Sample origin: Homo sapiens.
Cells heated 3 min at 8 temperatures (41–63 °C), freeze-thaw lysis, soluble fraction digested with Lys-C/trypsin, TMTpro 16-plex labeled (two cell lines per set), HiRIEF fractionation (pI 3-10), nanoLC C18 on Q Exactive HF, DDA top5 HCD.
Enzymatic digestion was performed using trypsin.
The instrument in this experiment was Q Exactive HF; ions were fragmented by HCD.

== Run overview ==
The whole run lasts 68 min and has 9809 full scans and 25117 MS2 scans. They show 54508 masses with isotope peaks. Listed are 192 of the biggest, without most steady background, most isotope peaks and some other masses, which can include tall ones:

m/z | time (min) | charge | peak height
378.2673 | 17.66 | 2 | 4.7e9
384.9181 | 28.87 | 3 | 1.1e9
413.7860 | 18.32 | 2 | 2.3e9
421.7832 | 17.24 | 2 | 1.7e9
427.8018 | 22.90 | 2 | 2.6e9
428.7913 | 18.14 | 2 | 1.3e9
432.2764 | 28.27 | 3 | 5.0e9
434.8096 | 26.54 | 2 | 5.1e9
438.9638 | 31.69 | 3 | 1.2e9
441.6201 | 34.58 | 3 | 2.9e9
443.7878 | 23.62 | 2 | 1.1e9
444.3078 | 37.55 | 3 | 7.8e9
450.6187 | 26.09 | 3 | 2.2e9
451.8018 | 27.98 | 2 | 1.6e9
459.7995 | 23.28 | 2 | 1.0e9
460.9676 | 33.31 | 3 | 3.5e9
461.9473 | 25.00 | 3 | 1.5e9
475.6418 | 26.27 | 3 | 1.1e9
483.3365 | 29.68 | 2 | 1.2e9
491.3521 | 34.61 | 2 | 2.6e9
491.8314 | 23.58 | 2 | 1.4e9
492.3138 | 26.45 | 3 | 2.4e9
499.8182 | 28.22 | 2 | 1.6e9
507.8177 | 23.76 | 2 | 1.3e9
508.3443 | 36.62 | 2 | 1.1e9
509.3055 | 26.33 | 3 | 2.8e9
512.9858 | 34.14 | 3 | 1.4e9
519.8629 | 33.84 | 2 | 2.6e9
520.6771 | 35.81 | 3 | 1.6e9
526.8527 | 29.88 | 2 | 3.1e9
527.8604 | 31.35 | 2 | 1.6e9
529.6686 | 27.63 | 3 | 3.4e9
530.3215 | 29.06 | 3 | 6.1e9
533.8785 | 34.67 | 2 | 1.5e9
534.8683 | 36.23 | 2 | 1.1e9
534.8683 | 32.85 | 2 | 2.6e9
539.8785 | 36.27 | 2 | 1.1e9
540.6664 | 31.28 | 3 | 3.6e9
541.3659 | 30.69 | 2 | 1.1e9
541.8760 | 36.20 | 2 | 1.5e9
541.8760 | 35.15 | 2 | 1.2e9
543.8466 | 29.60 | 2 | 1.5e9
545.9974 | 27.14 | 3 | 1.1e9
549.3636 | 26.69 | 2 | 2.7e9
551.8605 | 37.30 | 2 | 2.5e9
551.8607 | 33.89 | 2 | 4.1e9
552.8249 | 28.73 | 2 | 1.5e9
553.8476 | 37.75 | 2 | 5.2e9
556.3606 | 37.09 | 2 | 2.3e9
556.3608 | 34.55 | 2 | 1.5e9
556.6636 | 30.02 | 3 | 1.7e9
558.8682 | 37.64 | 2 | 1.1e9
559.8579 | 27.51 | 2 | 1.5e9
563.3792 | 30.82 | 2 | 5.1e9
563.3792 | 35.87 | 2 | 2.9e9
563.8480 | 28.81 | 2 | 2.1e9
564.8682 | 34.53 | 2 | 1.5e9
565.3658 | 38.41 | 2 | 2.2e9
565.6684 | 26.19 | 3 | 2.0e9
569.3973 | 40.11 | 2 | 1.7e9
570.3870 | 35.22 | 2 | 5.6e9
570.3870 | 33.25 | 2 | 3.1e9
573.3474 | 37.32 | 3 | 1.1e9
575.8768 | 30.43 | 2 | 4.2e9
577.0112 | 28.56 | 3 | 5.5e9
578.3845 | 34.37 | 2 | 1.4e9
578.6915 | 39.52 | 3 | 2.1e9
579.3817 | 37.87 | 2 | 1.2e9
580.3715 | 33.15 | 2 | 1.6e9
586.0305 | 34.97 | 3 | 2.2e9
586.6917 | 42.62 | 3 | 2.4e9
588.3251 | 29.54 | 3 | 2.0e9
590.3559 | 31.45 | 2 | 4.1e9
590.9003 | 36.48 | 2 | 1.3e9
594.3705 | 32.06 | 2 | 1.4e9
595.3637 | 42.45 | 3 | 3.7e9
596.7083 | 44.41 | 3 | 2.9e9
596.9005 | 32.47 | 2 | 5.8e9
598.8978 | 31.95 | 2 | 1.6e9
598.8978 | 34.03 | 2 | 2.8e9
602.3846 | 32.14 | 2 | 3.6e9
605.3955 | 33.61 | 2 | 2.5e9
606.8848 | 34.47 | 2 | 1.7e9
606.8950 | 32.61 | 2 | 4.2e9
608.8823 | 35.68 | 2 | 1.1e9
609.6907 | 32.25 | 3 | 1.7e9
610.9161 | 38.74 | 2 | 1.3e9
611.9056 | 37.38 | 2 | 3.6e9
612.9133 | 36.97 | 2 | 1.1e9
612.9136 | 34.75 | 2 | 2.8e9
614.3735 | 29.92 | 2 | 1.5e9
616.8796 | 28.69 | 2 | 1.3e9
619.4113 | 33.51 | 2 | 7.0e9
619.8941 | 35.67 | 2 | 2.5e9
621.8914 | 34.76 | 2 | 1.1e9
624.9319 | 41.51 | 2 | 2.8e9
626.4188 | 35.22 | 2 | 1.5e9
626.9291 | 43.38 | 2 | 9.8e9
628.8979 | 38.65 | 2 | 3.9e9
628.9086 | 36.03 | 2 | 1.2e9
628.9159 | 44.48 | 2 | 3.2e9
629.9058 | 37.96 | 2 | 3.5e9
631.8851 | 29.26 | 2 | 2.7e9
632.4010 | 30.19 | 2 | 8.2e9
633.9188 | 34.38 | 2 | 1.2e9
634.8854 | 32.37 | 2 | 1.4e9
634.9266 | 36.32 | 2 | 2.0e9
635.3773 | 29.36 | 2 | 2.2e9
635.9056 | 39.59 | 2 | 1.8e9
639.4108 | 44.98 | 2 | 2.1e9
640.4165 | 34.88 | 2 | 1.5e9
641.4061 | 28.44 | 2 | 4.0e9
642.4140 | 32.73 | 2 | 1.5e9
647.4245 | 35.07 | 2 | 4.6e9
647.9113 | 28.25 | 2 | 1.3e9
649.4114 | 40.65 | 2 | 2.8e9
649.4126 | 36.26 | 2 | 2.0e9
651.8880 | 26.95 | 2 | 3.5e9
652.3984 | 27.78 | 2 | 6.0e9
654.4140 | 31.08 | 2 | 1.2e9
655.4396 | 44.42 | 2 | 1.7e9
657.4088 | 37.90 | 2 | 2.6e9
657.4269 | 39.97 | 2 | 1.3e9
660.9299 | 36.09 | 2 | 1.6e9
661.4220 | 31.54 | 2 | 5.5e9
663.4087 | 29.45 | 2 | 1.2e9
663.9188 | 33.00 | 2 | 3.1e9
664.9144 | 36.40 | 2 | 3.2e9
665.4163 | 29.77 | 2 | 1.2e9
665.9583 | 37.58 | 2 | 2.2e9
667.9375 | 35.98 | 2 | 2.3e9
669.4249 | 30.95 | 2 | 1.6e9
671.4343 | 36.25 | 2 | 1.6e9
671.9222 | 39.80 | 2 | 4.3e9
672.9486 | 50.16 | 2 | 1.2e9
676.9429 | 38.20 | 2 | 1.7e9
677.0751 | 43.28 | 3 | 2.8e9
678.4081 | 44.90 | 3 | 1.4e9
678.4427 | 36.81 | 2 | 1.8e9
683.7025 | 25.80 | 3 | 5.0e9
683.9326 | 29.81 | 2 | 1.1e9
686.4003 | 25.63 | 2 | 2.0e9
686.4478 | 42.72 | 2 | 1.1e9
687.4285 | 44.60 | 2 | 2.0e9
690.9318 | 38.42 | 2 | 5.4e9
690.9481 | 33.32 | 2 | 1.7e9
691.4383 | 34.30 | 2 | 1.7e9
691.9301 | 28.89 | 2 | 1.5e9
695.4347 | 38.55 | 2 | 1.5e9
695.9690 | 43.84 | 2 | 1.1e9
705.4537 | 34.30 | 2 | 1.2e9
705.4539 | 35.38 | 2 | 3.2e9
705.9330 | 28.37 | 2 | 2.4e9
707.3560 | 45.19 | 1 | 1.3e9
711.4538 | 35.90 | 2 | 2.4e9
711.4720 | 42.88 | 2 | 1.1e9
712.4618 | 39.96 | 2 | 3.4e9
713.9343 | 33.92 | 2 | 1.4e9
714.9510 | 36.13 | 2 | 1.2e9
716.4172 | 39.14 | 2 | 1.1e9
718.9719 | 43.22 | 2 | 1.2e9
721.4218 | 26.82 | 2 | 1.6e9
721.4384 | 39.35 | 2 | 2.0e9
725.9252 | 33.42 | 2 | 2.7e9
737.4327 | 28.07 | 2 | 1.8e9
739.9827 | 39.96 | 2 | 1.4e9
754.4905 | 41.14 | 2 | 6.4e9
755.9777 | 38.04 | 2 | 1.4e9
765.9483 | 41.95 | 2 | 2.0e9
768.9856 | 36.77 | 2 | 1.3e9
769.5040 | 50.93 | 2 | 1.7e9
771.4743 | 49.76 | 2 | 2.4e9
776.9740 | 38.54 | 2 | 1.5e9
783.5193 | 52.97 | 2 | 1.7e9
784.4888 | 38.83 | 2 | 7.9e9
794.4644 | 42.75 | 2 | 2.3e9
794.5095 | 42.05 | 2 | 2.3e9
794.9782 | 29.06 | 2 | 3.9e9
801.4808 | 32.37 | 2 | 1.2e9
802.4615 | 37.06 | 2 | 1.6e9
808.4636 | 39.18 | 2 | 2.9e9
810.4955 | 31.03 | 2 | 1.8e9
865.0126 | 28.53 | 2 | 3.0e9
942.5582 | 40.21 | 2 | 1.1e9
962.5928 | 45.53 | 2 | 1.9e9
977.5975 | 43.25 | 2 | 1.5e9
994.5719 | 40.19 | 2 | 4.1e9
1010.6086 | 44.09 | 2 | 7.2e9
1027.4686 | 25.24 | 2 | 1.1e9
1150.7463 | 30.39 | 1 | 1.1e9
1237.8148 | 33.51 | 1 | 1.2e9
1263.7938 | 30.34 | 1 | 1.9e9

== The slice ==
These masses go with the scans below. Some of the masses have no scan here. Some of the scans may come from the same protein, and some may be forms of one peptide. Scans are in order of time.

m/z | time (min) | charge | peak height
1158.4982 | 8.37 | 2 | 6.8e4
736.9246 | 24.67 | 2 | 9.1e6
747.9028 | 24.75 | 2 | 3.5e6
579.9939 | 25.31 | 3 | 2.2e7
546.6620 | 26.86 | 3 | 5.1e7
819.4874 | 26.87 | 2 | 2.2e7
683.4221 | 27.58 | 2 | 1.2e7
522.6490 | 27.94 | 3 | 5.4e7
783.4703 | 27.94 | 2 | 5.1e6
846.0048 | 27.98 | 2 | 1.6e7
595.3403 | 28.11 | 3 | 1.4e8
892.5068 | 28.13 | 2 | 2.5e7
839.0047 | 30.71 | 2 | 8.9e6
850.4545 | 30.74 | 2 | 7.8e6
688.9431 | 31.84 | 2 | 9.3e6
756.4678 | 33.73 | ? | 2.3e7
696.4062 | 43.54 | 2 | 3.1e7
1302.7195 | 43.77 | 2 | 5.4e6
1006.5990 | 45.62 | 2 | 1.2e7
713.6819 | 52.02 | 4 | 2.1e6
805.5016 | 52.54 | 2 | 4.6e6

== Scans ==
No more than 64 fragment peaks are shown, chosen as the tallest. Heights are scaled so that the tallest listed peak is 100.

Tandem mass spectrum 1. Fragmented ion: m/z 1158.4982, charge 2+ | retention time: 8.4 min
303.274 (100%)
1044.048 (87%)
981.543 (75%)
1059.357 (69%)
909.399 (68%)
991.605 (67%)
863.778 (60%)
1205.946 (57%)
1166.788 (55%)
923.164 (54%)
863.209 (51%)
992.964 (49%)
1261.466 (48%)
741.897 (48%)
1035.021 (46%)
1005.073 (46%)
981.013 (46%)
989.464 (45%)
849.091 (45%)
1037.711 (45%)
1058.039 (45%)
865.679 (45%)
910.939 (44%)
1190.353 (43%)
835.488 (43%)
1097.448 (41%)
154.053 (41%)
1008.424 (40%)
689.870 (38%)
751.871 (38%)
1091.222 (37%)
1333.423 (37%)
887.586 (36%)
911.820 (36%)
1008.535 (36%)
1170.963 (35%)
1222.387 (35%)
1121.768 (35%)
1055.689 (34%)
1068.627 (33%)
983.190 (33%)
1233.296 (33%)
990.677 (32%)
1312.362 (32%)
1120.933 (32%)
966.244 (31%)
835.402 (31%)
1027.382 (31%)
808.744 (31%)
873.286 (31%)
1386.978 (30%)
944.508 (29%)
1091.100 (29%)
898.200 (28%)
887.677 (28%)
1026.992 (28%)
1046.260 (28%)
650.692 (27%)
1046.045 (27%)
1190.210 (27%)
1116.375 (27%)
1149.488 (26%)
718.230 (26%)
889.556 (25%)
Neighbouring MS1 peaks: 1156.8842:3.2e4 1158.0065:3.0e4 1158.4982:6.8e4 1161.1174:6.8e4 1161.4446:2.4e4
Best candidate: unidentified

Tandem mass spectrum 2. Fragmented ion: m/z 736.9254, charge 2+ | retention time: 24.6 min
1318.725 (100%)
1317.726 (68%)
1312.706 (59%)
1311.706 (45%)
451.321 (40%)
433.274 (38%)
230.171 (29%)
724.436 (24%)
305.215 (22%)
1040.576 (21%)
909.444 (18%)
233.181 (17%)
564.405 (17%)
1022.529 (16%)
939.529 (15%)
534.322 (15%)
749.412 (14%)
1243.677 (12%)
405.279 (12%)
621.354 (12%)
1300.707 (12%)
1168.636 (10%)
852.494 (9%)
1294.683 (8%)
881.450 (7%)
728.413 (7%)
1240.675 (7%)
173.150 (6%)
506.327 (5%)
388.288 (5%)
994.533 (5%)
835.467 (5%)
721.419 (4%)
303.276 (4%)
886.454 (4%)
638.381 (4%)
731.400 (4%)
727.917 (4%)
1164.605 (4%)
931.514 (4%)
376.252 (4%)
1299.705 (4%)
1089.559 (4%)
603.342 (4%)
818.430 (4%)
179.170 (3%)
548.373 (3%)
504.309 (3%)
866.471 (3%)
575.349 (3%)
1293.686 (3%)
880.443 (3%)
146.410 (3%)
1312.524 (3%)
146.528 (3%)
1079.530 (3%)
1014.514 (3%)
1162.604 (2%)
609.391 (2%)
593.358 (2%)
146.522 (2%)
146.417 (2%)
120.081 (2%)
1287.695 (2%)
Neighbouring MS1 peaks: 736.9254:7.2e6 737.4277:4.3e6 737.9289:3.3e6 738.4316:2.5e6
Best candidate: (+304.21)-QTSQC(+57.02)LK(+304.21)
Reliability: confident, 99%
Assigned peaks: [(451.321, "y1+"), (433.274, "b1+"), (724.436, "y3+"), (305.215, "intact tag"), (1040.576, "y6+"), (909.444, "b5+"), (564.405, "y2+"), (1022.529, "b6+"), (939.529, "y5+"), (534.322, "b2+"), (749.412, "b4+"), (405.279, "a1+"), (621.354, "b3+"), (852.494, "y4+"), (881.450, "a5+"), (728.413, "prec-NH3++"), (506.327, "a2+"), (994.533, "a6+"), (835.467, "y4-NH3+"), (721.419, "a4+"), (731.400, "b4-H2O+"), (727.917, "prec-H2O++"), (603.342, "b3-H2O+"), (593.358, "a3+")]

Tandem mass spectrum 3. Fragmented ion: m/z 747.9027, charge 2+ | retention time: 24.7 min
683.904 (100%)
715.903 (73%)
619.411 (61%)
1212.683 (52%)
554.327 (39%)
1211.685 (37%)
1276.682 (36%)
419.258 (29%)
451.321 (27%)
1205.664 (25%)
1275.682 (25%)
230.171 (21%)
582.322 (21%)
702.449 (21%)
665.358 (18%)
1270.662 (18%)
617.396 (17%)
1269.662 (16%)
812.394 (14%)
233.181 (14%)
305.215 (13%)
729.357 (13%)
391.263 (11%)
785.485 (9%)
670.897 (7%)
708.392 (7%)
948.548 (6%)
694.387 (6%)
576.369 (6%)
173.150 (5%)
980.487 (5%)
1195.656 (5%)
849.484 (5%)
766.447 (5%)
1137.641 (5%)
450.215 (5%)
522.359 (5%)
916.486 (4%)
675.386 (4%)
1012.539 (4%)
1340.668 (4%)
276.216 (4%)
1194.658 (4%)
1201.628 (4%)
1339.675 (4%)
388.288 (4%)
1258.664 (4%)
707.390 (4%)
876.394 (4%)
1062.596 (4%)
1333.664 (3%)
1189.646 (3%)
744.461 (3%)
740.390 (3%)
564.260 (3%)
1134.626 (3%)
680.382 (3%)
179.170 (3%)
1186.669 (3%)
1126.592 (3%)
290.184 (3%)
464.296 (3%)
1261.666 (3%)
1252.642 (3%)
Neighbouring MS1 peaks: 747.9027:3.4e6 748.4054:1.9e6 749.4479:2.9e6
Best candidate: (+304.21)-NYM(+15.99)M(+15.99)PAK(+304.21)
Reliability: confident, 99%
Assigned peaks: [(715.903, "prec-CH4SO++"), (619.411, "y3+"), (554.327, "a2+"), (419.258, "b1+"), (451.321, "y1+"), (582.322, "b2+"), (702.449, "y4-CH4SO+"), (665.358, "b3-CH4SO+"), (812.394, "b4-CH4SO+"), (305.215, "intact tag"), (729.357, "b3+"), (391.263, "a1+"), (980.487, "b6-CH4SO+"), (849.484, "y5-CH4SO+"), (766.447, "y4+"), (522.359, "y2+"), (876.394, "b4+")]

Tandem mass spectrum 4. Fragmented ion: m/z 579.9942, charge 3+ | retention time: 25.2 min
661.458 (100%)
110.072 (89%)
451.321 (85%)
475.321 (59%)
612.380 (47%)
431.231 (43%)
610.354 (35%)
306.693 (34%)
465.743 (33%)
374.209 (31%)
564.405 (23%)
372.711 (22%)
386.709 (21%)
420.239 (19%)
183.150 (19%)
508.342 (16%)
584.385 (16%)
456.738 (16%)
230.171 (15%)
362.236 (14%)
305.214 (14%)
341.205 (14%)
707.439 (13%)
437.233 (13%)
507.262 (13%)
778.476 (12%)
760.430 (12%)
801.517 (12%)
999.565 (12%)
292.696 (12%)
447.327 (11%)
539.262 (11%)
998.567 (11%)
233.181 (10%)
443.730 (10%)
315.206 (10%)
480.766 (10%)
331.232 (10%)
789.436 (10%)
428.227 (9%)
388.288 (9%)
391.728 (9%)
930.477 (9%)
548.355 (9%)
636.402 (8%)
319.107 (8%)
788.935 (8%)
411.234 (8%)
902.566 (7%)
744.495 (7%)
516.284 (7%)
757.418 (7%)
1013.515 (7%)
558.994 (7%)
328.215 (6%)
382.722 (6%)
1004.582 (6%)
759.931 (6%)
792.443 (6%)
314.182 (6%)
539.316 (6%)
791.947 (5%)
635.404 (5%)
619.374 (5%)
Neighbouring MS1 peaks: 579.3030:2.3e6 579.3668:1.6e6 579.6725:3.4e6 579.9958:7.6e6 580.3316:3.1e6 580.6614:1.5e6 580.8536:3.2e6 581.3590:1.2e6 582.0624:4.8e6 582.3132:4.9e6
Best candidate: (+304.21)-GLHC(+57.02)TGM(+15.99)PIK(+304.21)
Reliability: confident, 99%
Assigned peaks: [(661.458, "y3+"), (110.072, "imm(H)"), (451.321, "y1+"), (475.321, "b2+"), (612.380, "b3+"), (306.693, "b3++"), (465.743, "b6++"), (564.405, "y2+"), (386.709, "b4++"), (584.385, "a3+"), (456.738, "b6-H2O++"), (362.236, "b1+"), (305.214, "intact tag"), (437.233, "b5++"), (801.517, "y5-CH4SO+"), (447.327, "a2+"), (539.262, "b7++"), (331.232, "y3++"), (428.227, "b5-H2O++"), (930.477, "b6+"), (319.107, "internal-C(+57.02)TG"), (902.566, "y6-CH4SO+"), (744.495, "y4-CH4SO+"), (1013.515, "b7-CH4SO+")]

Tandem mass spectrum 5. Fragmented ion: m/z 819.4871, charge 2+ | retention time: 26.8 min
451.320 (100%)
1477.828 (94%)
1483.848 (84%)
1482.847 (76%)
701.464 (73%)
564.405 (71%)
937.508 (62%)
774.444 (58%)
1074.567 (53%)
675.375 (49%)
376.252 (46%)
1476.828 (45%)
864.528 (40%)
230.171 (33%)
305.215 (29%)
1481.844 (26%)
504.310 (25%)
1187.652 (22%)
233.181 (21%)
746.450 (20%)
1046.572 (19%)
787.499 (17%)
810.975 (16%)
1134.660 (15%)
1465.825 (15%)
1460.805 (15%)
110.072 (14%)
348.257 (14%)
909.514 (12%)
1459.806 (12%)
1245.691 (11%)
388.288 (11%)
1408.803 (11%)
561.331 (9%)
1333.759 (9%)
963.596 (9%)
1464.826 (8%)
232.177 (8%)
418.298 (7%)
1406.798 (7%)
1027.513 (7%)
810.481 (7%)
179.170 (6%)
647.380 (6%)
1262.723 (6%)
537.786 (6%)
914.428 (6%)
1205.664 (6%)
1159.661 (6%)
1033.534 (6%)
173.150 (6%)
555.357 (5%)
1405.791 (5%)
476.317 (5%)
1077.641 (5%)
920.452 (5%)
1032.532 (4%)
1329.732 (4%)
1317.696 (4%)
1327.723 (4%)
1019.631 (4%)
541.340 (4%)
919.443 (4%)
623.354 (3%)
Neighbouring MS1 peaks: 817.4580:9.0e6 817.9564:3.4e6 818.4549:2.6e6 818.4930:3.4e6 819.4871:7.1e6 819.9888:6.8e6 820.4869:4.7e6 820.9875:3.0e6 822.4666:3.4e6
Best candidate: (+304.21)-AQGNVYHLK(+304.21)
Reliability: confident, 99%
Assigned peaks: [(451.320, "y1+"), (701.464, "y3+"), (564.405, "y2+"), (937.508, "b6+"), (774.444, "b5+"), (1074.567, "b7+"), (675.375, "b4+"), (376.252, "b1+"), (864.528, "y4+"), (305.215, "intact tag"), (504.310, "b2+"), (1187.652, "b8+"), (746.450, "a5+"), (1046.572, "a7+"), (810.975, "prec-NH3++"), (1134.660, "y7+"), (110.072, "imm(H)"), (348.257, "a1+"), (909.514, "a6+"), (1245.691, "y8-NH3+"), (561.331, "b3+"), (963.596, "y5+"), (810.481, "prec-H2O++"), (647.380, "a4+"), (1262.723, "y8+"), (537.786, "b7++"), (1159.661, "a8+"), (476.317, "a2+"), (1077.641, "y6+"), (623.354, "y8-NH3++")]

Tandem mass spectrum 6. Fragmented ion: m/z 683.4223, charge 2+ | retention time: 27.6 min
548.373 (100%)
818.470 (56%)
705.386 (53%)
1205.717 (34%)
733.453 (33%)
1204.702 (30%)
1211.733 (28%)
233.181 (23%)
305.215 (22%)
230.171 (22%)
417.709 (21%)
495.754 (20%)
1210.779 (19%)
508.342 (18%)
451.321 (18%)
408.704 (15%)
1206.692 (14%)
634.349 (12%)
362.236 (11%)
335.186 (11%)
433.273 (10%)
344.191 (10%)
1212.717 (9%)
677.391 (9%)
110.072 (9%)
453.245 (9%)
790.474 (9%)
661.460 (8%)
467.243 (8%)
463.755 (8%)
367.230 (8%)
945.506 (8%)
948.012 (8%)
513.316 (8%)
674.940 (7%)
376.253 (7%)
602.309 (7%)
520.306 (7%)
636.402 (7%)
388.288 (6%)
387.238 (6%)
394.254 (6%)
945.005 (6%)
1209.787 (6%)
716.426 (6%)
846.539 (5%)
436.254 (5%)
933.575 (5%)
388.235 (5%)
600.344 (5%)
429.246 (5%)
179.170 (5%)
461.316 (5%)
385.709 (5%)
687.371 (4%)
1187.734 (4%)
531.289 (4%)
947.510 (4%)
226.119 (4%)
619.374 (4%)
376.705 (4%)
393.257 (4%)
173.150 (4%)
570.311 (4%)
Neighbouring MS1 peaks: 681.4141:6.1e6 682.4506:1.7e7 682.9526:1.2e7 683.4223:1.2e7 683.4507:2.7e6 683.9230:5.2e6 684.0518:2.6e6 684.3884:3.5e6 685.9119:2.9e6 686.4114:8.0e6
Best candidate: (+304.21)-GASGGALPK(+304.21)
Reliability: confident, 99%
Assigned peaks: [(548.373, "y2+"), (818.470, "b7+"), (705.386, "b6+"), (305.215, "intact tag"), (451.321, "y1+"), (634.349, "b5+"), (362.236, "b1+"), (433.273, "b2+"), (677.391, "a6+"), (790.474, "a7+"), (661.460, "y3+"), (520.306, "b3+"), (846.539, "y6+"), (933.575, "y7+"), (687.371, "b6-H2O+")]

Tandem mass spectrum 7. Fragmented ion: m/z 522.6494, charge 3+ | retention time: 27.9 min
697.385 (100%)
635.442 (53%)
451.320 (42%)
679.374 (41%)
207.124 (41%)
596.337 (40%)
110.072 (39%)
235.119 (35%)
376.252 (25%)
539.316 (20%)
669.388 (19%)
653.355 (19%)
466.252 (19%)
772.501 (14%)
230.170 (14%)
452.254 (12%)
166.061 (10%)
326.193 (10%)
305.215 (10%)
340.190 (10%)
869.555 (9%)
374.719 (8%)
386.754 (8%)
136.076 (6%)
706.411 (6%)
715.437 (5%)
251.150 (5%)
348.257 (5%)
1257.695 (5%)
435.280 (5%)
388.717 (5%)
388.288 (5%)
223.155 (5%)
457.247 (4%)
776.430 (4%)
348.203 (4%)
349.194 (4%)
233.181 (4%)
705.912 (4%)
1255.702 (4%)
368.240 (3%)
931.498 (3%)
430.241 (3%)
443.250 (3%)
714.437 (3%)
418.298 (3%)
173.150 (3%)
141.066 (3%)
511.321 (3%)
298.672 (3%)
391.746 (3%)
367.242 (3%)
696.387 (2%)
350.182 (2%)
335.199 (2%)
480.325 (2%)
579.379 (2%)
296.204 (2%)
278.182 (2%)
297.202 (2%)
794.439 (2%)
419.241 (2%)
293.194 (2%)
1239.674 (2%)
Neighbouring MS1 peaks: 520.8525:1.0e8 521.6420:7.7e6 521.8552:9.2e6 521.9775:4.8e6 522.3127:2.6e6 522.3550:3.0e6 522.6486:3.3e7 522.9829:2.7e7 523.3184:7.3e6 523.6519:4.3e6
Best candidate: (+304.21)-AYGTPHLAK(+304.21)
Reliability: confident, 99%
Assigned peaks: [(697.385, "b4+"), (635.442, "y3+"), (451.320, "y1+"), (679.374, "b4-H2O+"), (207.124, "internal-PH-CO"), (596.337, "b3+"), (110.072, "imm(H)"), (235.119, "internal-PH"), (376.252, "b1+"), (539.316, "b2+"), (669.388, "a4+"), (466.252, "b6++"), (772.501, "y4+"), (305.215, "intact tag"), (869.555, "y5+"), (386.754, "y4++"), (136.076, "imm(Y)"), (251.150, "internal-HL"), (348.257, "a1+"), (435.280, "y5++"), (223.155, "internal-HL-CO"), (457.247, "b6-H2O++"), (776.430, "b5-H2O+"), (348.203, "internal-PHL"), (931.498, "b6+"), (511.321, "a2+"), (794.439, "b5+"), (419.241, "internal-PHLA")]

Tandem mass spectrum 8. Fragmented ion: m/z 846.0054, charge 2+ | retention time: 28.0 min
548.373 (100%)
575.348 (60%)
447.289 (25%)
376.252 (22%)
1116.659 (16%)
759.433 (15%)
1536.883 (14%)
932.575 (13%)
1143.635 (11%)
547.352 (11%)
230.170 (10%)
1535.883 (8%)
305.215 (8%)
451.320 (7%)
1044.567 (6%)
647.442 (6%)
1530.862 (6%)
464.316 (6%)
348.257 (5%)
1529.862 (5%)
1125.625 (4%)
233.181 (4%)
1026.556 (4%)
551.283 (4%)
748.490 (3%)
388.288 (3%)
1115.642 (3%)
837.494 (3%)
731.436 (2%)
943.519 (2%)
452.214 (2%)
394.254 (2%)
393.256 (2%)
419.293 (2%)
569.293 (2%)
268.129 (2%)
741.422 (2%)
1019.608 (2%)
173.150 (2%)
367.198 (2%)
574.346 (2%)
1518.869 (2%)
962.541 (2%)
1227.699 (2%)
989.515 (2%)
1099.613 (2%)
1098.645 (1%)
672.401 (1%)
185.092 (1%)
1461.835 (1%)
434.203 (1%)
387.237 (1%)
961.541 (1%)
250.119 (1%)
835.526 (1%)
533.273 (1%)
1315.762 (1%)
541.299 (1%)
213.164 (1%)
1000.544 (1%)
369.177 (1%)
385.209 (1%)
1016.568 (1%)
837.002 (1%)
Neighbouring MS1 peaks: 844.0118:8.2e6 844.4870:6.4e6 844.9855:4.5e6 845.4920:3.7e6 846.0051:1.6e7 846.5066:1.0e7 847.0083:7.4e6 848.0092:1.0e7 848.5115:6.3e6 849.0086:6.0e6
Best candidate: (+304.21)-AAQPSPSTVPK(+304.21)
Reliability: confident, 99%
Assigned peaks: [(548.373, "y2+"), (575.348, "b3+"), (447.289, "b2+"), (376.252, "b1+"), (1116.659, "y8+"), (759.433, "b5+"), (932.575, "y6+"), (1143.635, "b9+"), (547.352, "a3+"), (305.215, "intact tag"), (451.320, "y1+"), (1044.567, "b8+"), (647.442, "y3+"), (348.257, "a1+"), (1125.625, "b9-H2O+"), (1026.556, "b8-H2O+"), (748.490, "y4+"), (1115.642, "a9+"), (837.494, "prec-NH3++"), (731.436, "a5+"), (943.519, "b7+"), (419.293, "a2+"), (569.293, "internal-PSPSTV"), (741.422, "b5-H2O+"), (1019.608, "y7+"), (1227.699, "y9-NH3+"), (1098.645, "y8-H2O+"), (672.401, "b4+"), (185.092, "internal-PS"), (835.526, "y5+"), (1315.762, "y10+"), (369.177, "internal-PSPS"), (385.209, "internal-PSTV"), (1016.568, "a8+"), (837.002, "prec-H2O++")]

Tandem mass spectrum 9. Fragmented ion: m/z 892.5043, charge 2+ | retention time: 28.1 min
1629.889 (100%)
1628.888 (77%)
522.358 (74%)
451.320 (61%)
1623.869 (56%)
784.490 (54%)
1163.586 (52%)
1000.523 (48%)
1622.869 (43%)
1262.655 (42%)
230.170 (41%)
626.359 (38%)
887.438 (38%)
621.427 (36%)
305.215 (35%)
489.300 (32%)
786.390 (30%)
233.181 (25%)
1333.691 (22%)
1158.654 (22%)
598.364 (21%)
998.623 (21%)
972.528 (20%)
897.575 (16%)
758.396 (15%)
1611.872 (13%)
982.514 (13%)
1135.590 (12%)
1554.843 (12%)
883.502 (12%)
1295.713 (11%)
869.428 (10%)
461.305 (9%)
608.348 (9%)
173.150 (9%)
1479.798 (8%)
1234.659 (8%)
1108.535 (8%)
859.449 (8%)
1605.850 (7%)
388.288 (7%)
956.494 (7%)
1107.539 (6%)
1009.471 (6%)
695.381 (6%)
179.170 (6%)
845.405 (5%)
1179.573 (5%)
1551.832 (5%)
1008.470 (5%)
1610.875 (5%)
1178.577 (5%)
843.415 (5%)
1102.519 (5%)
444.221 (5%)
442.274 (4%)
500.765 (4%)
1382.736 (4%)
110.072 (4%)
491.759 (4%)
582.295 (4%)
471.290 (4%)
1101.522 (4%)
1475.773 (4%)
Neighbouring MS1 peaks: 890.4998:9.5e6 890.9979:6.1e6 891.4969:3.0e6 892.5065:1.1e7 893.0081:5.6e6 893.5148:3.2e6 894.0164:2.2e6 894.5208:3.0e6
Best candidate: (+304.21)-PSHC(+57.02)TIYVAK(+304.21)
Reliability: confident, 99%
Assigned peaks: [(522.358, "y2+"), (451.320, "y1+"), (784.490, "y4+"), (1163.586, "b7+"), (1000.523, "b6+"), (1262.655, "b8+"), (626.359, "b3+"), (887.438, "b5+"), (621.427, "y3+"), (305.215, "intact tag"), (489.300, "b2+"), (786.390, "b4+"), (1333.691, "b9+"), (1158.654, "y7+"), (598.364, "a3+"), (998.623, "y6+"), (972.528, "a6+"), (897.575, "y5+"), (758.396, "a4+"), (982.514, "b6-H2O+"), (1135.590, "a7+"), (883.502, "prec-H2O++"), (1295.713, "y8+"), (869.428, "b5-H2O+"), (461.305, "a2+"), (608.348, "b3-H2O+"), (1234.659, "a8+"), (859.449, "a5+"), (444.221, "b5++"), (500.765, "b6++"), (1382.736, "y9+"), (110.072, "imm(H)"), (491.759, "b6-H2O++"), (582.295, "b7++"), (471.290, "b2-H2O+")]

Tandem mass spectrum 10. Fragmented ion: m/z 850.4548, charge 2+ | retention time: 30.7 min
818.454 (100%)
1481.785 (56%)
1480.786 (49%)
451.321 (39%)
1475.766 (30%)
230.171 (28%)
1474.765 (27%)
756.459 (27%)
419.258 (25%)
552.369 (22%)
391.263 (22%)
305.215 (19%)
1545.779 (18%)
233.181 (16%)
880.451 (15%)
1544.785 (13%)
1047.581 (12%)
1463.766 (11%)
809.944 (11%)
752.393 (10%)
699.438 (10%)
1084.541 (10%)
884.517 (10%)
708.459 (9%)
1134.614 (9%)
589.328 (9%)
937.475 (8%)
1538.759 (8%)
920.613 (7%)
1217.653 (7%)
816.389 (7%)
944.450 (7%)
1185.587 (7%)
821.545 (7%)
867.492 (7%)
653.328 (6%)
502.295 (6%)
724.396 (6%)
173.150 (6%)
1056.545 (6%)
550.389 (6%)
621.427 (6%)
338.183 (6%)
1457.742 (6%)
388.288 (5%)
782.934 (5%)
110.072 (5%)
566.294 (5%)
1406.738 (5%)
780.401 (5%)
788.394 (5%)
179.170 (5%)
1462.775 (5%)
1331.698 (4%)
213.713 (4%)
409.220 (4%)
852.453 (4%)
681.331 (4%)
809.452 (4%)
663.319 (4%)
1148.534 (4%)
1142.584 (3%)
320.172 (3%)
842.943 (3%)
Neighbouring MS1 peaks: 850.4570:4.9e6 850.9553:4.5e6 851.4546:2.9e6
Best candidate: (+304.21)-NM(+15.99)SYQGFTK(+304.21)
Reliability: confident, 99%
Assigned peaks: [(818.454, "prec-CH4SO++"), (451.321, "y1+"), (756.459, "y4+"), (419.258, "b1+"), (552.369, "y2+"), (391.263, "a1+"), (305.215, "intact tag"), (880.451, "b5-CH4SO+"), (1047.581, "y6+"), (752.393, "b4-CH4SO+"), (699.438, "y3+"), (1084.541, "b7-CH4SO+"), (884.517, "y5+"), (1134.614, "y7+"), (589.328, "b3-CH4SO+"), (937.475, "b6-CH4SO+"), (1217.653, "y8-CH4SO+"), (816.389, "b4+"), (944.450, "b5+"), (1185.587, "b8-CH4SO+"), (867.492, "y5-NH3+"), (653.328, "b3+"), (502.295, "b2-CH4SO+"), (566.294, "b2+"), (788.394, "a4+"), (1148.534, "b7+")]

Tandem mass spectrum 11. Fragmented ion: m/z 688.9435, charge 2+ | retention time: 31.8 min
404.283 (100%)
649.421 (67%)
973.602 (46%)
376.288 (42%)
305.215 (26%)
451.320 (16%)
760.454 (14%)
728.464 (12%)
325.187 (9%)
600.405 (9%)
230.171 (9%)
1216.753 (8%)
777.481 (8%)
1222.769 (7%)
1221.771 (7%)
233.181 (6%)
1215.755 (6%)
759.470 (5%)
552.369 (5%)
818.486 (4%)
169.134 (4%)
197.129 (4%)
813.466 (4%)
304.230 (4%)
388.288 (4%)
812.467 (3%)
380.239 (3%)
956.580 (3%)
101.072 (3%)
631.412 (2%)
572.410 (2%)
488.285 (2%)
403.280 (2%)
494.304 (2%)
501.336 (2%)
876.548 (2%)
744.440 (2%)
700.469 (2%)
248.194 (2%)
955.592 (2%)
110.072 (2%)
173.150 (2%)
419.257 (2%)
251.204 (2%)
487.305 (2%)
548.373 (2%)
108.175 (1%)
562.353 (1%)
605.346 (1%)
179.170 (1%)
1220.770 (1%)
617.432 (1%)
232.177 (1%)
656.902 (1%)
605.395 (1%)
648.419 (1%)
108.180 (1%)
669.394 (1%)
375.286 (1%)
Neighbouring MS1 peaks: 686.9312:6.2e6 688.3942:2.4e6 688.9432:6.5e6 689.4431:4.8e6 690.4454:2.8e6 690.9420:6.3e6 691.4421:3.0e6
Best candidate: (+304.21)-VPVQPTK(+304.21)
Reliability: confident, 99%
Assigned peaks: [(404.283, "b1+"), (649.421, "y3+"), (973.602, "y6+"), (376.288, "a1+"), (305.215, "intact tag"), (451.320, "y1+"), (760.454, "y4-NH3+"), (728.464, "b4+"), (325.187, "internal-PVQ"), (600.405, "b3+"), (777.481, "y4+"), (759.470, "y4-H2O+"), (552.369, "y2+"), (169.134, "internal-PV-CO"), (197.129, "internal-PV"), (380.239, "y4-H2O++"), (956.580, "y6-NH3+"), (101.072, "imm(Q)"), (631.412, "y3-H2O+"), (572.410, "a3+"), (501.336, "b2+"), (876.548, "y5+"), (700.469, "a4+"), (955.592, "y6-H2O+"), (487.305, "y6++")]

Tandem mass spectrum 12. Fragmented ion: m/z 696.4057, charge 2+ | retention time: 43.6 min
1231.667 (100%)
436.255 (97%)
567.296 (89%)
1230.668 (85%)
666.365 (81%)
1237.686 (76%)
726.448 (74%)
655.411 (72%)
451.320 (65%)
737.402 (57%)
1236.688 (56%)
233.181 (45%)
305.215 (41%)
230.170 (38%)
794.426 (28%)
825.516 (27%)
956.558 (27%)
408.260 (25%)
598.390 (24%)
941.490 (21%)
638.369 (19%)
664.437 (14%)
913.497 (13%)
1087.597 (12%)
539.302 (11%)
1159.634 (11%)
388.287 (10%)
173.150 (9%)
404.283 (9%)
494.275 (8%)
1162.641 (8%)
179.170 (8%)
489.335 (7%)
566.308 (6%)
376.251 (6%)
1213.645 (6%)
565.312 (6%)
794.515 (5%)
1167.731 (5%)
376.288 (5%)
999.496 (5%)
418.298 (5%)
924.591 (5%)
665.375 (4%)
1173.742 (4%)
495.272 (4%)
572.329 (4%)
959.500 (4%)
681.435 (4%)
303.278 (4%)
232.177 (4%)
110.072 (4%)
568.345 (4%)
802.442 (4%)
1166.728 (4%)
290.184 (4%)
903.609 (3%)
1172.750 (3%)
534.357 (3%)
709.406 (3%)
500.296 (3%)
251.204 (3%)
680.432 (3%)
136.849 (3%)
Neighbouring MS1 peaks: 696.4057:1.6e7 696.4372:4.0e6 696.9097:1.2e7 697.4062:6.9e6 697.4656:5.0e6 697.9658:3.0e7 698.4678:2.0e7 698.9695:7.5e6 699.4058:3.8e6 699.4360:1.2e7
Best candidate: (+304.21)-MMVAGFK(+304.21)
Reliability: confident, 99%
Assigned peaks: [(436.255, "b1+"), (567.296, "b2+"), (666.365, "b3+"), (726.448, "y4+"), (655.411, "y3+"), (451.320, "y1+"), (737.402, "b4+"), (305.215, "intact tag"), (794.426, "b5+"), (825.516, "y5+"), (956.558, "y6+"), (408.260, "a1+"), (598.390, "y2+"), (941.490, "b6+"), (638.369, "a3+"), (913.497, "a6+"), (539.302, "a2+"), (709.406, "a4+")]

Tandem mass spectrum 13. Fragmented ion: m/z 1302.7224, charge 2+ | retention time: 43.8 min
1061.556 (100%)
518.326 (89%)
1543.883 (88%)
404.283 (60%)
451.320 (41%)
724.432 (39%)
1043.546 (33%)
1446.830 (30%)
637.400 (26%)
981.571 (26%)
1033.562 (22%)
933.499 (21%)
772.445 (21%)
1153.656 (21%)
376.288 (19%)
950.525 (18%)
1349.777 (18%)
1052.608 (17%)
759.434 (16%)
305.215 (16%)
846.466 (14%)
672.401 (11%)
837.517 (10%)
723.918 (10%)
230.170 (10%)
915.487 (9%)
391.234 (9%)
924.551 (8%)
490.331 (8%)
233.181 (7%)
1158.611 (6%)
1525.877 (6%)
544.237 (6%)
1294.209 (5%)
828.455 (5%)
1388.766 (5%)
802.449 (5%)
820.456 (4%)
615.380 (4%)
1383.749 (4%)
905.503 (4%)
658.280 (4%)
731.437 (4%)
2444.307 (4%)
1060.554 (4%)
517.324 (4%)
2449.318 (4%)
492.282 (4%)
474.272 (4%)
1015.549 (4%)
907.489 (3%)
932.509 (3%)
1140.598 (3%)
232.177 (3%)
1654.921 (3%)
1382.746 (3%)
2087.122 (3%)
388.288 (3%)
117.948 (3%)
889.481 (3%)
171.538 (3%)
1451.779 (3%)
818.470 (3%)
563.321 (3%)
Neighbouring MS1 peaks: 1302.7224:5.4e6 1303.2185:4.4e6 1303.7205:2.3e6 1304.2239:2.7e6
Best candidate: (+304.21)-VNPGSSSQPPPVTAGSLSWK(+304.21)
Reliability: confident, 99%
Assigned peaks: [(1061.556, "b8+"), (518.326, "b2+"), (1543.883, "y12+"), (404.283, "b1+"), (451.320, "y1+"), (724.432, "y3+"), (1043.546, "b8-H2O+"), (1446.830, "y11+"), (637.400, "y2+"), (981.571, "y6+"), (1033.562, "a8+"), (933.499, "b7+"), (772.445, "y12++"), (1153.656, "y8+"), (376.288, "a1+"), (1349.777, "y10+"), (1052.608, "y7+"), (759.434, "b5+"), (305.215, "intact tag"), (846.466, "b6+"), (672.401, "b4+"), (837.517, "y4+"), (723.918, "y11++"), (915.487, "b7-H2O+"), (391.234, "internal-PPPV"), (924.551, "y5+"), (490.331, "a2+"), (1158.611, "b9+"), (1525.877, "y12-H2O+"), (544.237, "internal-PGSSSQ"), (1294.209, "prec-NH3++"), (828.455, "b6-H2O+"), (615.380, "b3+"), (905.503, "a7+"), (731.437, "a5+"), (492.282, "internal-PPPVT"), (1140.598, "b9-H2O+"), (1654.921, "y13-NH3+"), (2087.122, "y18+"), (1451.779, "b12+"), (818.470, "a6+"), (563.321, "internal-PPPVTA")]

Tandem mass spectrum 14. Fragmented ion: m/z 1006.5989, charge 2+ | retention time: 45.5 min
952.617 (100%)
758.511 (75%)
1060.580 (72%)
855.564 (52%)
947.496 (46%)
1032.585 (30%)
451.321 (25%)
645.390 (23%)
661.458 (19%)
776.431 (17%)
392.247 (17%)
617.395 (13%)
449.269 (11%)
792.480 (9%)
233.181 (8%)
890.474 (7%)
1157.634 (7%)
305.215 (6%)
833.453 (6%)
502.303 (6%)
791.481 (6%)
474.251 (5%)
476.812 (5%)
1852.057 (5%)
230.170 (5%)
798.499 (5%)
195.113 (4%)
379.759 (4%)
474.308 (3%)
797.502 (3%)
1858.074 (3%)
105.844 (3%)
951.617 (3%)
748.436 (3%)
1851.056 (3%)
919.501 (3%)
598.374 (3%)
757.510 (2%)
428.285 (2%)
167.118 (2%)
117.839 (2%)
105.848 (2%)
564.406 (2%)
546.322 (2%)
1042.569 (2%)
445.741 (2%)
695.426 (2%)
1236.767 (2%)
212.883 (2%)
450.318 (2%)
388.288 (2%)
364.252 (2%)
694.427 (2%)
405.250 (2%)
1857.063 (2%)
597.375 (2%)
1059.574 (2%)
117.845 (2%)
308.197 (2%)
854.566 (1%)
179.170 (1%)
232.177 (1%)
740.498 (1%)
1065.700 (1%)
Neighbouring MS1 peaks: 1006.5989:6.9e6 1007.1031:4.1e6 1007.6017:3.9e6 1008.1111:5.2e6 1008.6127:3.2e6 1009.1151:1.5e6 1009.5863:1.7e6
Best candidate: (+304.21)-SGPVMGGGLPPPPIK(+304.21)
Reliability: confident, 99%
Assigned peaks: [(952.617, "y6+"), (758.511, "y4+"), (1060.580, "b9+"), (855.564, "y5+"), (947.496, "b8+"), (1032.585, "a9+"), (451.321, "y1+"), (645.390, "b4+"), (661.458, "y3+"), (776.431, "b5+"), (392.247, "b1+"), (617.395, "a4+"), (449.269, "b2+"), (890.474, "b7+"), (1157.634, "b10+"), (305.215, "intact tag"), (833.453, "b6+"), (502.303, "internal-PPPPI"), (195.113, "internal-PP"), (748.436, "a5+"), (919.501, "a8+"), (167.118, "internal-PP-CO"), (564.406, "y2+"), (546.322, "b3+"), (1042.569, "b9-H2O+"), (1236.767, "y10+"), (364.252, "a1+"), (405.250, "internal-LPPP"), (308.197, "internal-LPP"), (740.498, "y4-H2O+"), (1065.700, "y7+")]

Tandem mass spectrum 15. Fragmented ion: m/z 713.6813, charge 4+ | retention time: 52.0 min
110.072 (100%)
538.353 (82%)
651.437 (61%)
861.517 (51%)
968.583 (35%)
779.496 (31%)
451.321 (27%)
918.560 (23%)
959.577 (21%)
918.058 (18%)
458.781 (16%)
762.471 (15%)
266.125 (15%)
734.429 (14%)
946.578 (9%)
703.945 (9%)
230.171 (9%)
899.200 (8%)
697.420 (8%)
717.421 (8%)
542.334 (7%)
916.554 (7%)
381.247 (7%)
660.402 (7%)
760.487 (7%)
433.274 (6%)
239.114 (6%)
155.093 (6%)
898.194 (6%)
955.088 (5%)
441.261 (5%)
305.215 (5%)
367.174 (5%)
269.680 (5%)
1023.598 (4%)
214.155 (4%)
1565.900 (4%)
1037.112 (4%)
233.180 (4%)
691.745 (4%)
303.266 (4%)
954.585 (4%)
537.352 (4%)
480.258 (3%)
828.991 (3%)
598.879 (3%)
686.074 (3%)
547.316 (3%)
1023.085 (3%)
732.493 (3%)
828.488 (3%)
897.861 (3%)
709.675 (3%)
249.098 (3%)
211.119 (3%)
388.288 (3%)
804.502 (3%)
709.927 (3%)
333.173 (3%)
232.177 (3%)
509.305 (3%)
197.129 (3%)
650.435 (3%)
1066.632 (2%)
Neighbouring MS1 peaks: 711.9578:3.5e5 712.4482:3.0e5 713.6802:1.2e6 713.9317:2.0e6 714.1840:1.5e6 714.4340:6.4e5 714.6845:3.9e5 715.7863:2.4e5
Best candidate: (+304.21)-QGGLGPIRIPLLSDLTHQISK(+304.21)
Reliability: confident, 99%
Assigned peaks: [(110.072, "imm(H)"), (538.353, "y2+"), (651.437, "y3+"), (861.517, "b14++"), (968.583, "b16++"), (779.496, "y4+"), (451.321, "y1+"), (918.560, "b15++ 13C"), (959.577, "b16-H2O++"), (918.058, "b15++"), (458.781, "y5++"), (762.471, "y4-NH3+"), (266.125, "internal-HQ"), (734.429, "b18+++"), (703.945, "b11++"), (717.421, "b5+"), (542.334, "b8++"), (916.554, "y5+"), (381.247, "y4-H2O++"), (660.402, "b4+"), (760.487, "b12++"), (433.274, "b1+"), (239.114, "internal-TH"), (305.215, "intact tag"), (367.174, "internal-THQ"), (269.680, "y2++"), (1037.112, "b17++"), (691.745, "b17+++"), (480.258, "internal-LTHQ"), (828.991, "y12++ 13C"), (598.879, "b9++"), (547.316, "b3+"), (828.488, "y12++"), (211.119, "internal-TH-CO"), (509.305, "y6++"), (1066.632, "b8-NH3+")]

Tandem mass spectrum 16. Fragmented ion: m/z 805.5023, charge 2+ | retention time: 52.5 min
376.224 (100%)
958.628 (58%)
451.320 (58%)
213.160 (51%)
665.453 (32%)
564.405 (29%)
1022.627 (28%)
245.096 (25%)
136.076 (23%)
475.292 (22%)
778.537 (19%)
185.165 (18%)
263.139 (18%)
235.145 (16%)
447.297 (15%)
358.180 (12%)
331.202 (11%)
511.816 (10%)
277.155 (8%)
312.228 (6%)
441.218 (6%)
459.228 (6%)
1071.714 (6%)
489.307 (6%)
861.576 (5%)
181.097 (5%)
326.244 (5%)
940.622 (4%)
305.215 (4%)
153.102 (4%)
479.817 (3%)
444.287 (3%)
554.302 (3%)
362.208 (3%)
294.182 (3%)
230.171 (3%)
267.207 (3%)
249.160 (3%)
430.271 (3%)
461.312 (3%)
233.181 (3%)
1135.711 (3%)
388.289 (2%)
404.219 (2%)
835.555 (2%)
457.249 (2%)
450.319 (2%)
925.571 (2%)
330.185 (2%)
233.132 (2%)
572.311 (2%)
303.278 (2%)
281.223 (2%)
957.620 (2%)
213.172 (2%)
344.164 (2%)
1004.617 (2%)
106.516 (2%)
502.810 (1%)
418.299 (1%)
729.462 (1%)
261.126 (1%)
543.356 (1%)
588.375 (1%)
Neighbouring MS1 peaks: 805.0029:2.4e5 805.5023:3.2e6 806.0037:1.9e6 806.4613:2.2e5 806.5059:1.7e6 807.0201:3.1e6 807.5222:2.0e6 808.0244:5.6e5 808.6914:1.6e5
Best candidate: VIYVLPM(+15.99)LTIK(+304.21)
Reliability: confident, 99%
Assigned peaks: [(376.224, "b3+"), (958.628, "y6-CH4SO+"), (451.320, "y1+"), (213.160, "b2+"), (665.453, "y3+"), (564.405, "y2+"), (1022.627, "y6+"), (245.096, "internal-PM(+15.99)"), (136.076, "imm(Y)"), (475.292, "b4+"), (778.537, "y4+"), (185.165, "a2+"), (263.139, "internal-YV"), (235.145, "internal-YV-CO"), (447.297, "a4+"), (358.180, "internal-LPM(+15.99)"), (511.816, "y6++"), (277.155, "internal-IY"), (459.228, "internal-PM(+15.99)LT"), (1071.714, "y7-CH4SO+"), (489.307, "internal-IYVL"), (861.576, "y5-CH4SO+"), (305.215, "intact tag"), (479.817, "y6-CH4SO++"), (249.160, "internal-IY-CO"), (1135.711, "y7+"), (457.249, "internal-VLPM(+15.99)"), (925.571, "y5+"), (233.132, "internal-M(+15.99)L-CO"), (572.311, "internal-PM(+15.99)LTI"), (1004.617, "y6-H2O+"), (502.810, "y6-H2O++"), (261.126, "internal-M(+15.99)L"), (588.375, "b5+")]

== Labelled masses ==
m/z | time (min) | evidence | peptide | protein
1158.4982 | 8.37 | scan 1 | no label | -
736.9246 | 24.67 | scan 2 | (+304.21)-QTSQC(+57.02)LK(+304.21) | LARS1
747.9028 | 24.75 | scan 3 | (+304.21)-NYM(+15.99)M(+15.99)PAK(+304.21) | LARS1
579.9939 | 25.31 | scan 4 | (+304.21)-GLHC(+57.02)TGM(+15.99)PIK(+304.21) | LARS1
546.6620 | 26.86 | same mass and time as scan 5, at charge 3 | (+304.21)-AQGNVYHLK(+304.21) | LMO4
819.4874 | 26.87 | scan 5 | (+304.21)-AQGNVYHLK(+304.21) | LMO4
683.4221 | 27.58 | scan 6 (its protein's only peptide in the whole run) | (+304.21)-GASGGALPK(+304.21) | USP13 (rests on one peptide)
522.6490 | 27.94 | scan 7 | (+304.21)-AYGTPHLAK(+304.21) | ERG
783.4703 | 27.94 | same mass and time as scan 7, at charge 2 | (+304.21)-AYGTPHLAK(+304.21) | ERG
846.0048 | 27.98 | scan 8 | (+304.21)-AAQPSPSTVPK(+304.21) | ERG
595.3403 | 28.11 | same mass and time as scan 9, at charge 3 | (+304.21)-PSHC(+57.02)TIYVAK(+304.21) | LARS1
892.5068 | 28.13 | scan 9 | (+304.21)-PSHC(+57.02)TIYVAK(+304.21) | LARS1
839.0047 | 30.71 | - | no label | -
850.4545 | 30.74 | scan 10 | (+304.21)-NM(+15.99)SYQGFTK(+304.21) | LARS1
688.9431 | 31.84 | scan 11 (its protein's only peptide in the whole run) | (+304.21)-VPVQPTK(+304.21) | CCNB2 (rests on one peptide)
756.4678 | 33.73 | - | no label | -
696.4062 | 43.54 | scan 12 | (+304.21)-MMVAGFK(+304.21) | HNRNPU
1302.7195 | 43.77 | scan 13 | (+304.21)-VNPGSSSQPPPVTAGSLSWK(+304.21) | LMO4
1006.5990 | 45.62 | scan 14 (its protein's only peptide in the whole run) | (+304.21)-SGPVMGGGLPPPPIK(+304.21) | YTHDF1 (rests on one peptide)
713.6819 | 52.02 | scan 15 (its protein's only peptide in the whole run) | (+304.21)-QGGLGPIRIPLLSDLTHQISK(+304.21) | PRDX4 (rests on one peptide)
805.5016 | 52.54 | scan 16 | VIYVLPM(+15.99)LTIK(+304.21) | LARS1

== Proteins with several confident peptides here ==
- Scans 2, 3, 4, 9, 10 and 16: 6 peptides of Leucine--tRNA ligase, cytoplasmic (LARS1, Q9P2J5). These scans cover residues 89-98, 333-341, 371-381, 542-548, 915-921 and 933-942 of its 1176 residues.
- Scans 5 and 13: 2 peptides of LIM domain transcription factor LMO4 (LMO4, P61968). These scans cover residues 2-21 and 103-111 of its 165 residues.
- Scans 7 and 8: 2 peptides of Transcriptional regulator ERG (ERG, P11308). These scans cover residues 22-30 and 272-282 of its 479 residues.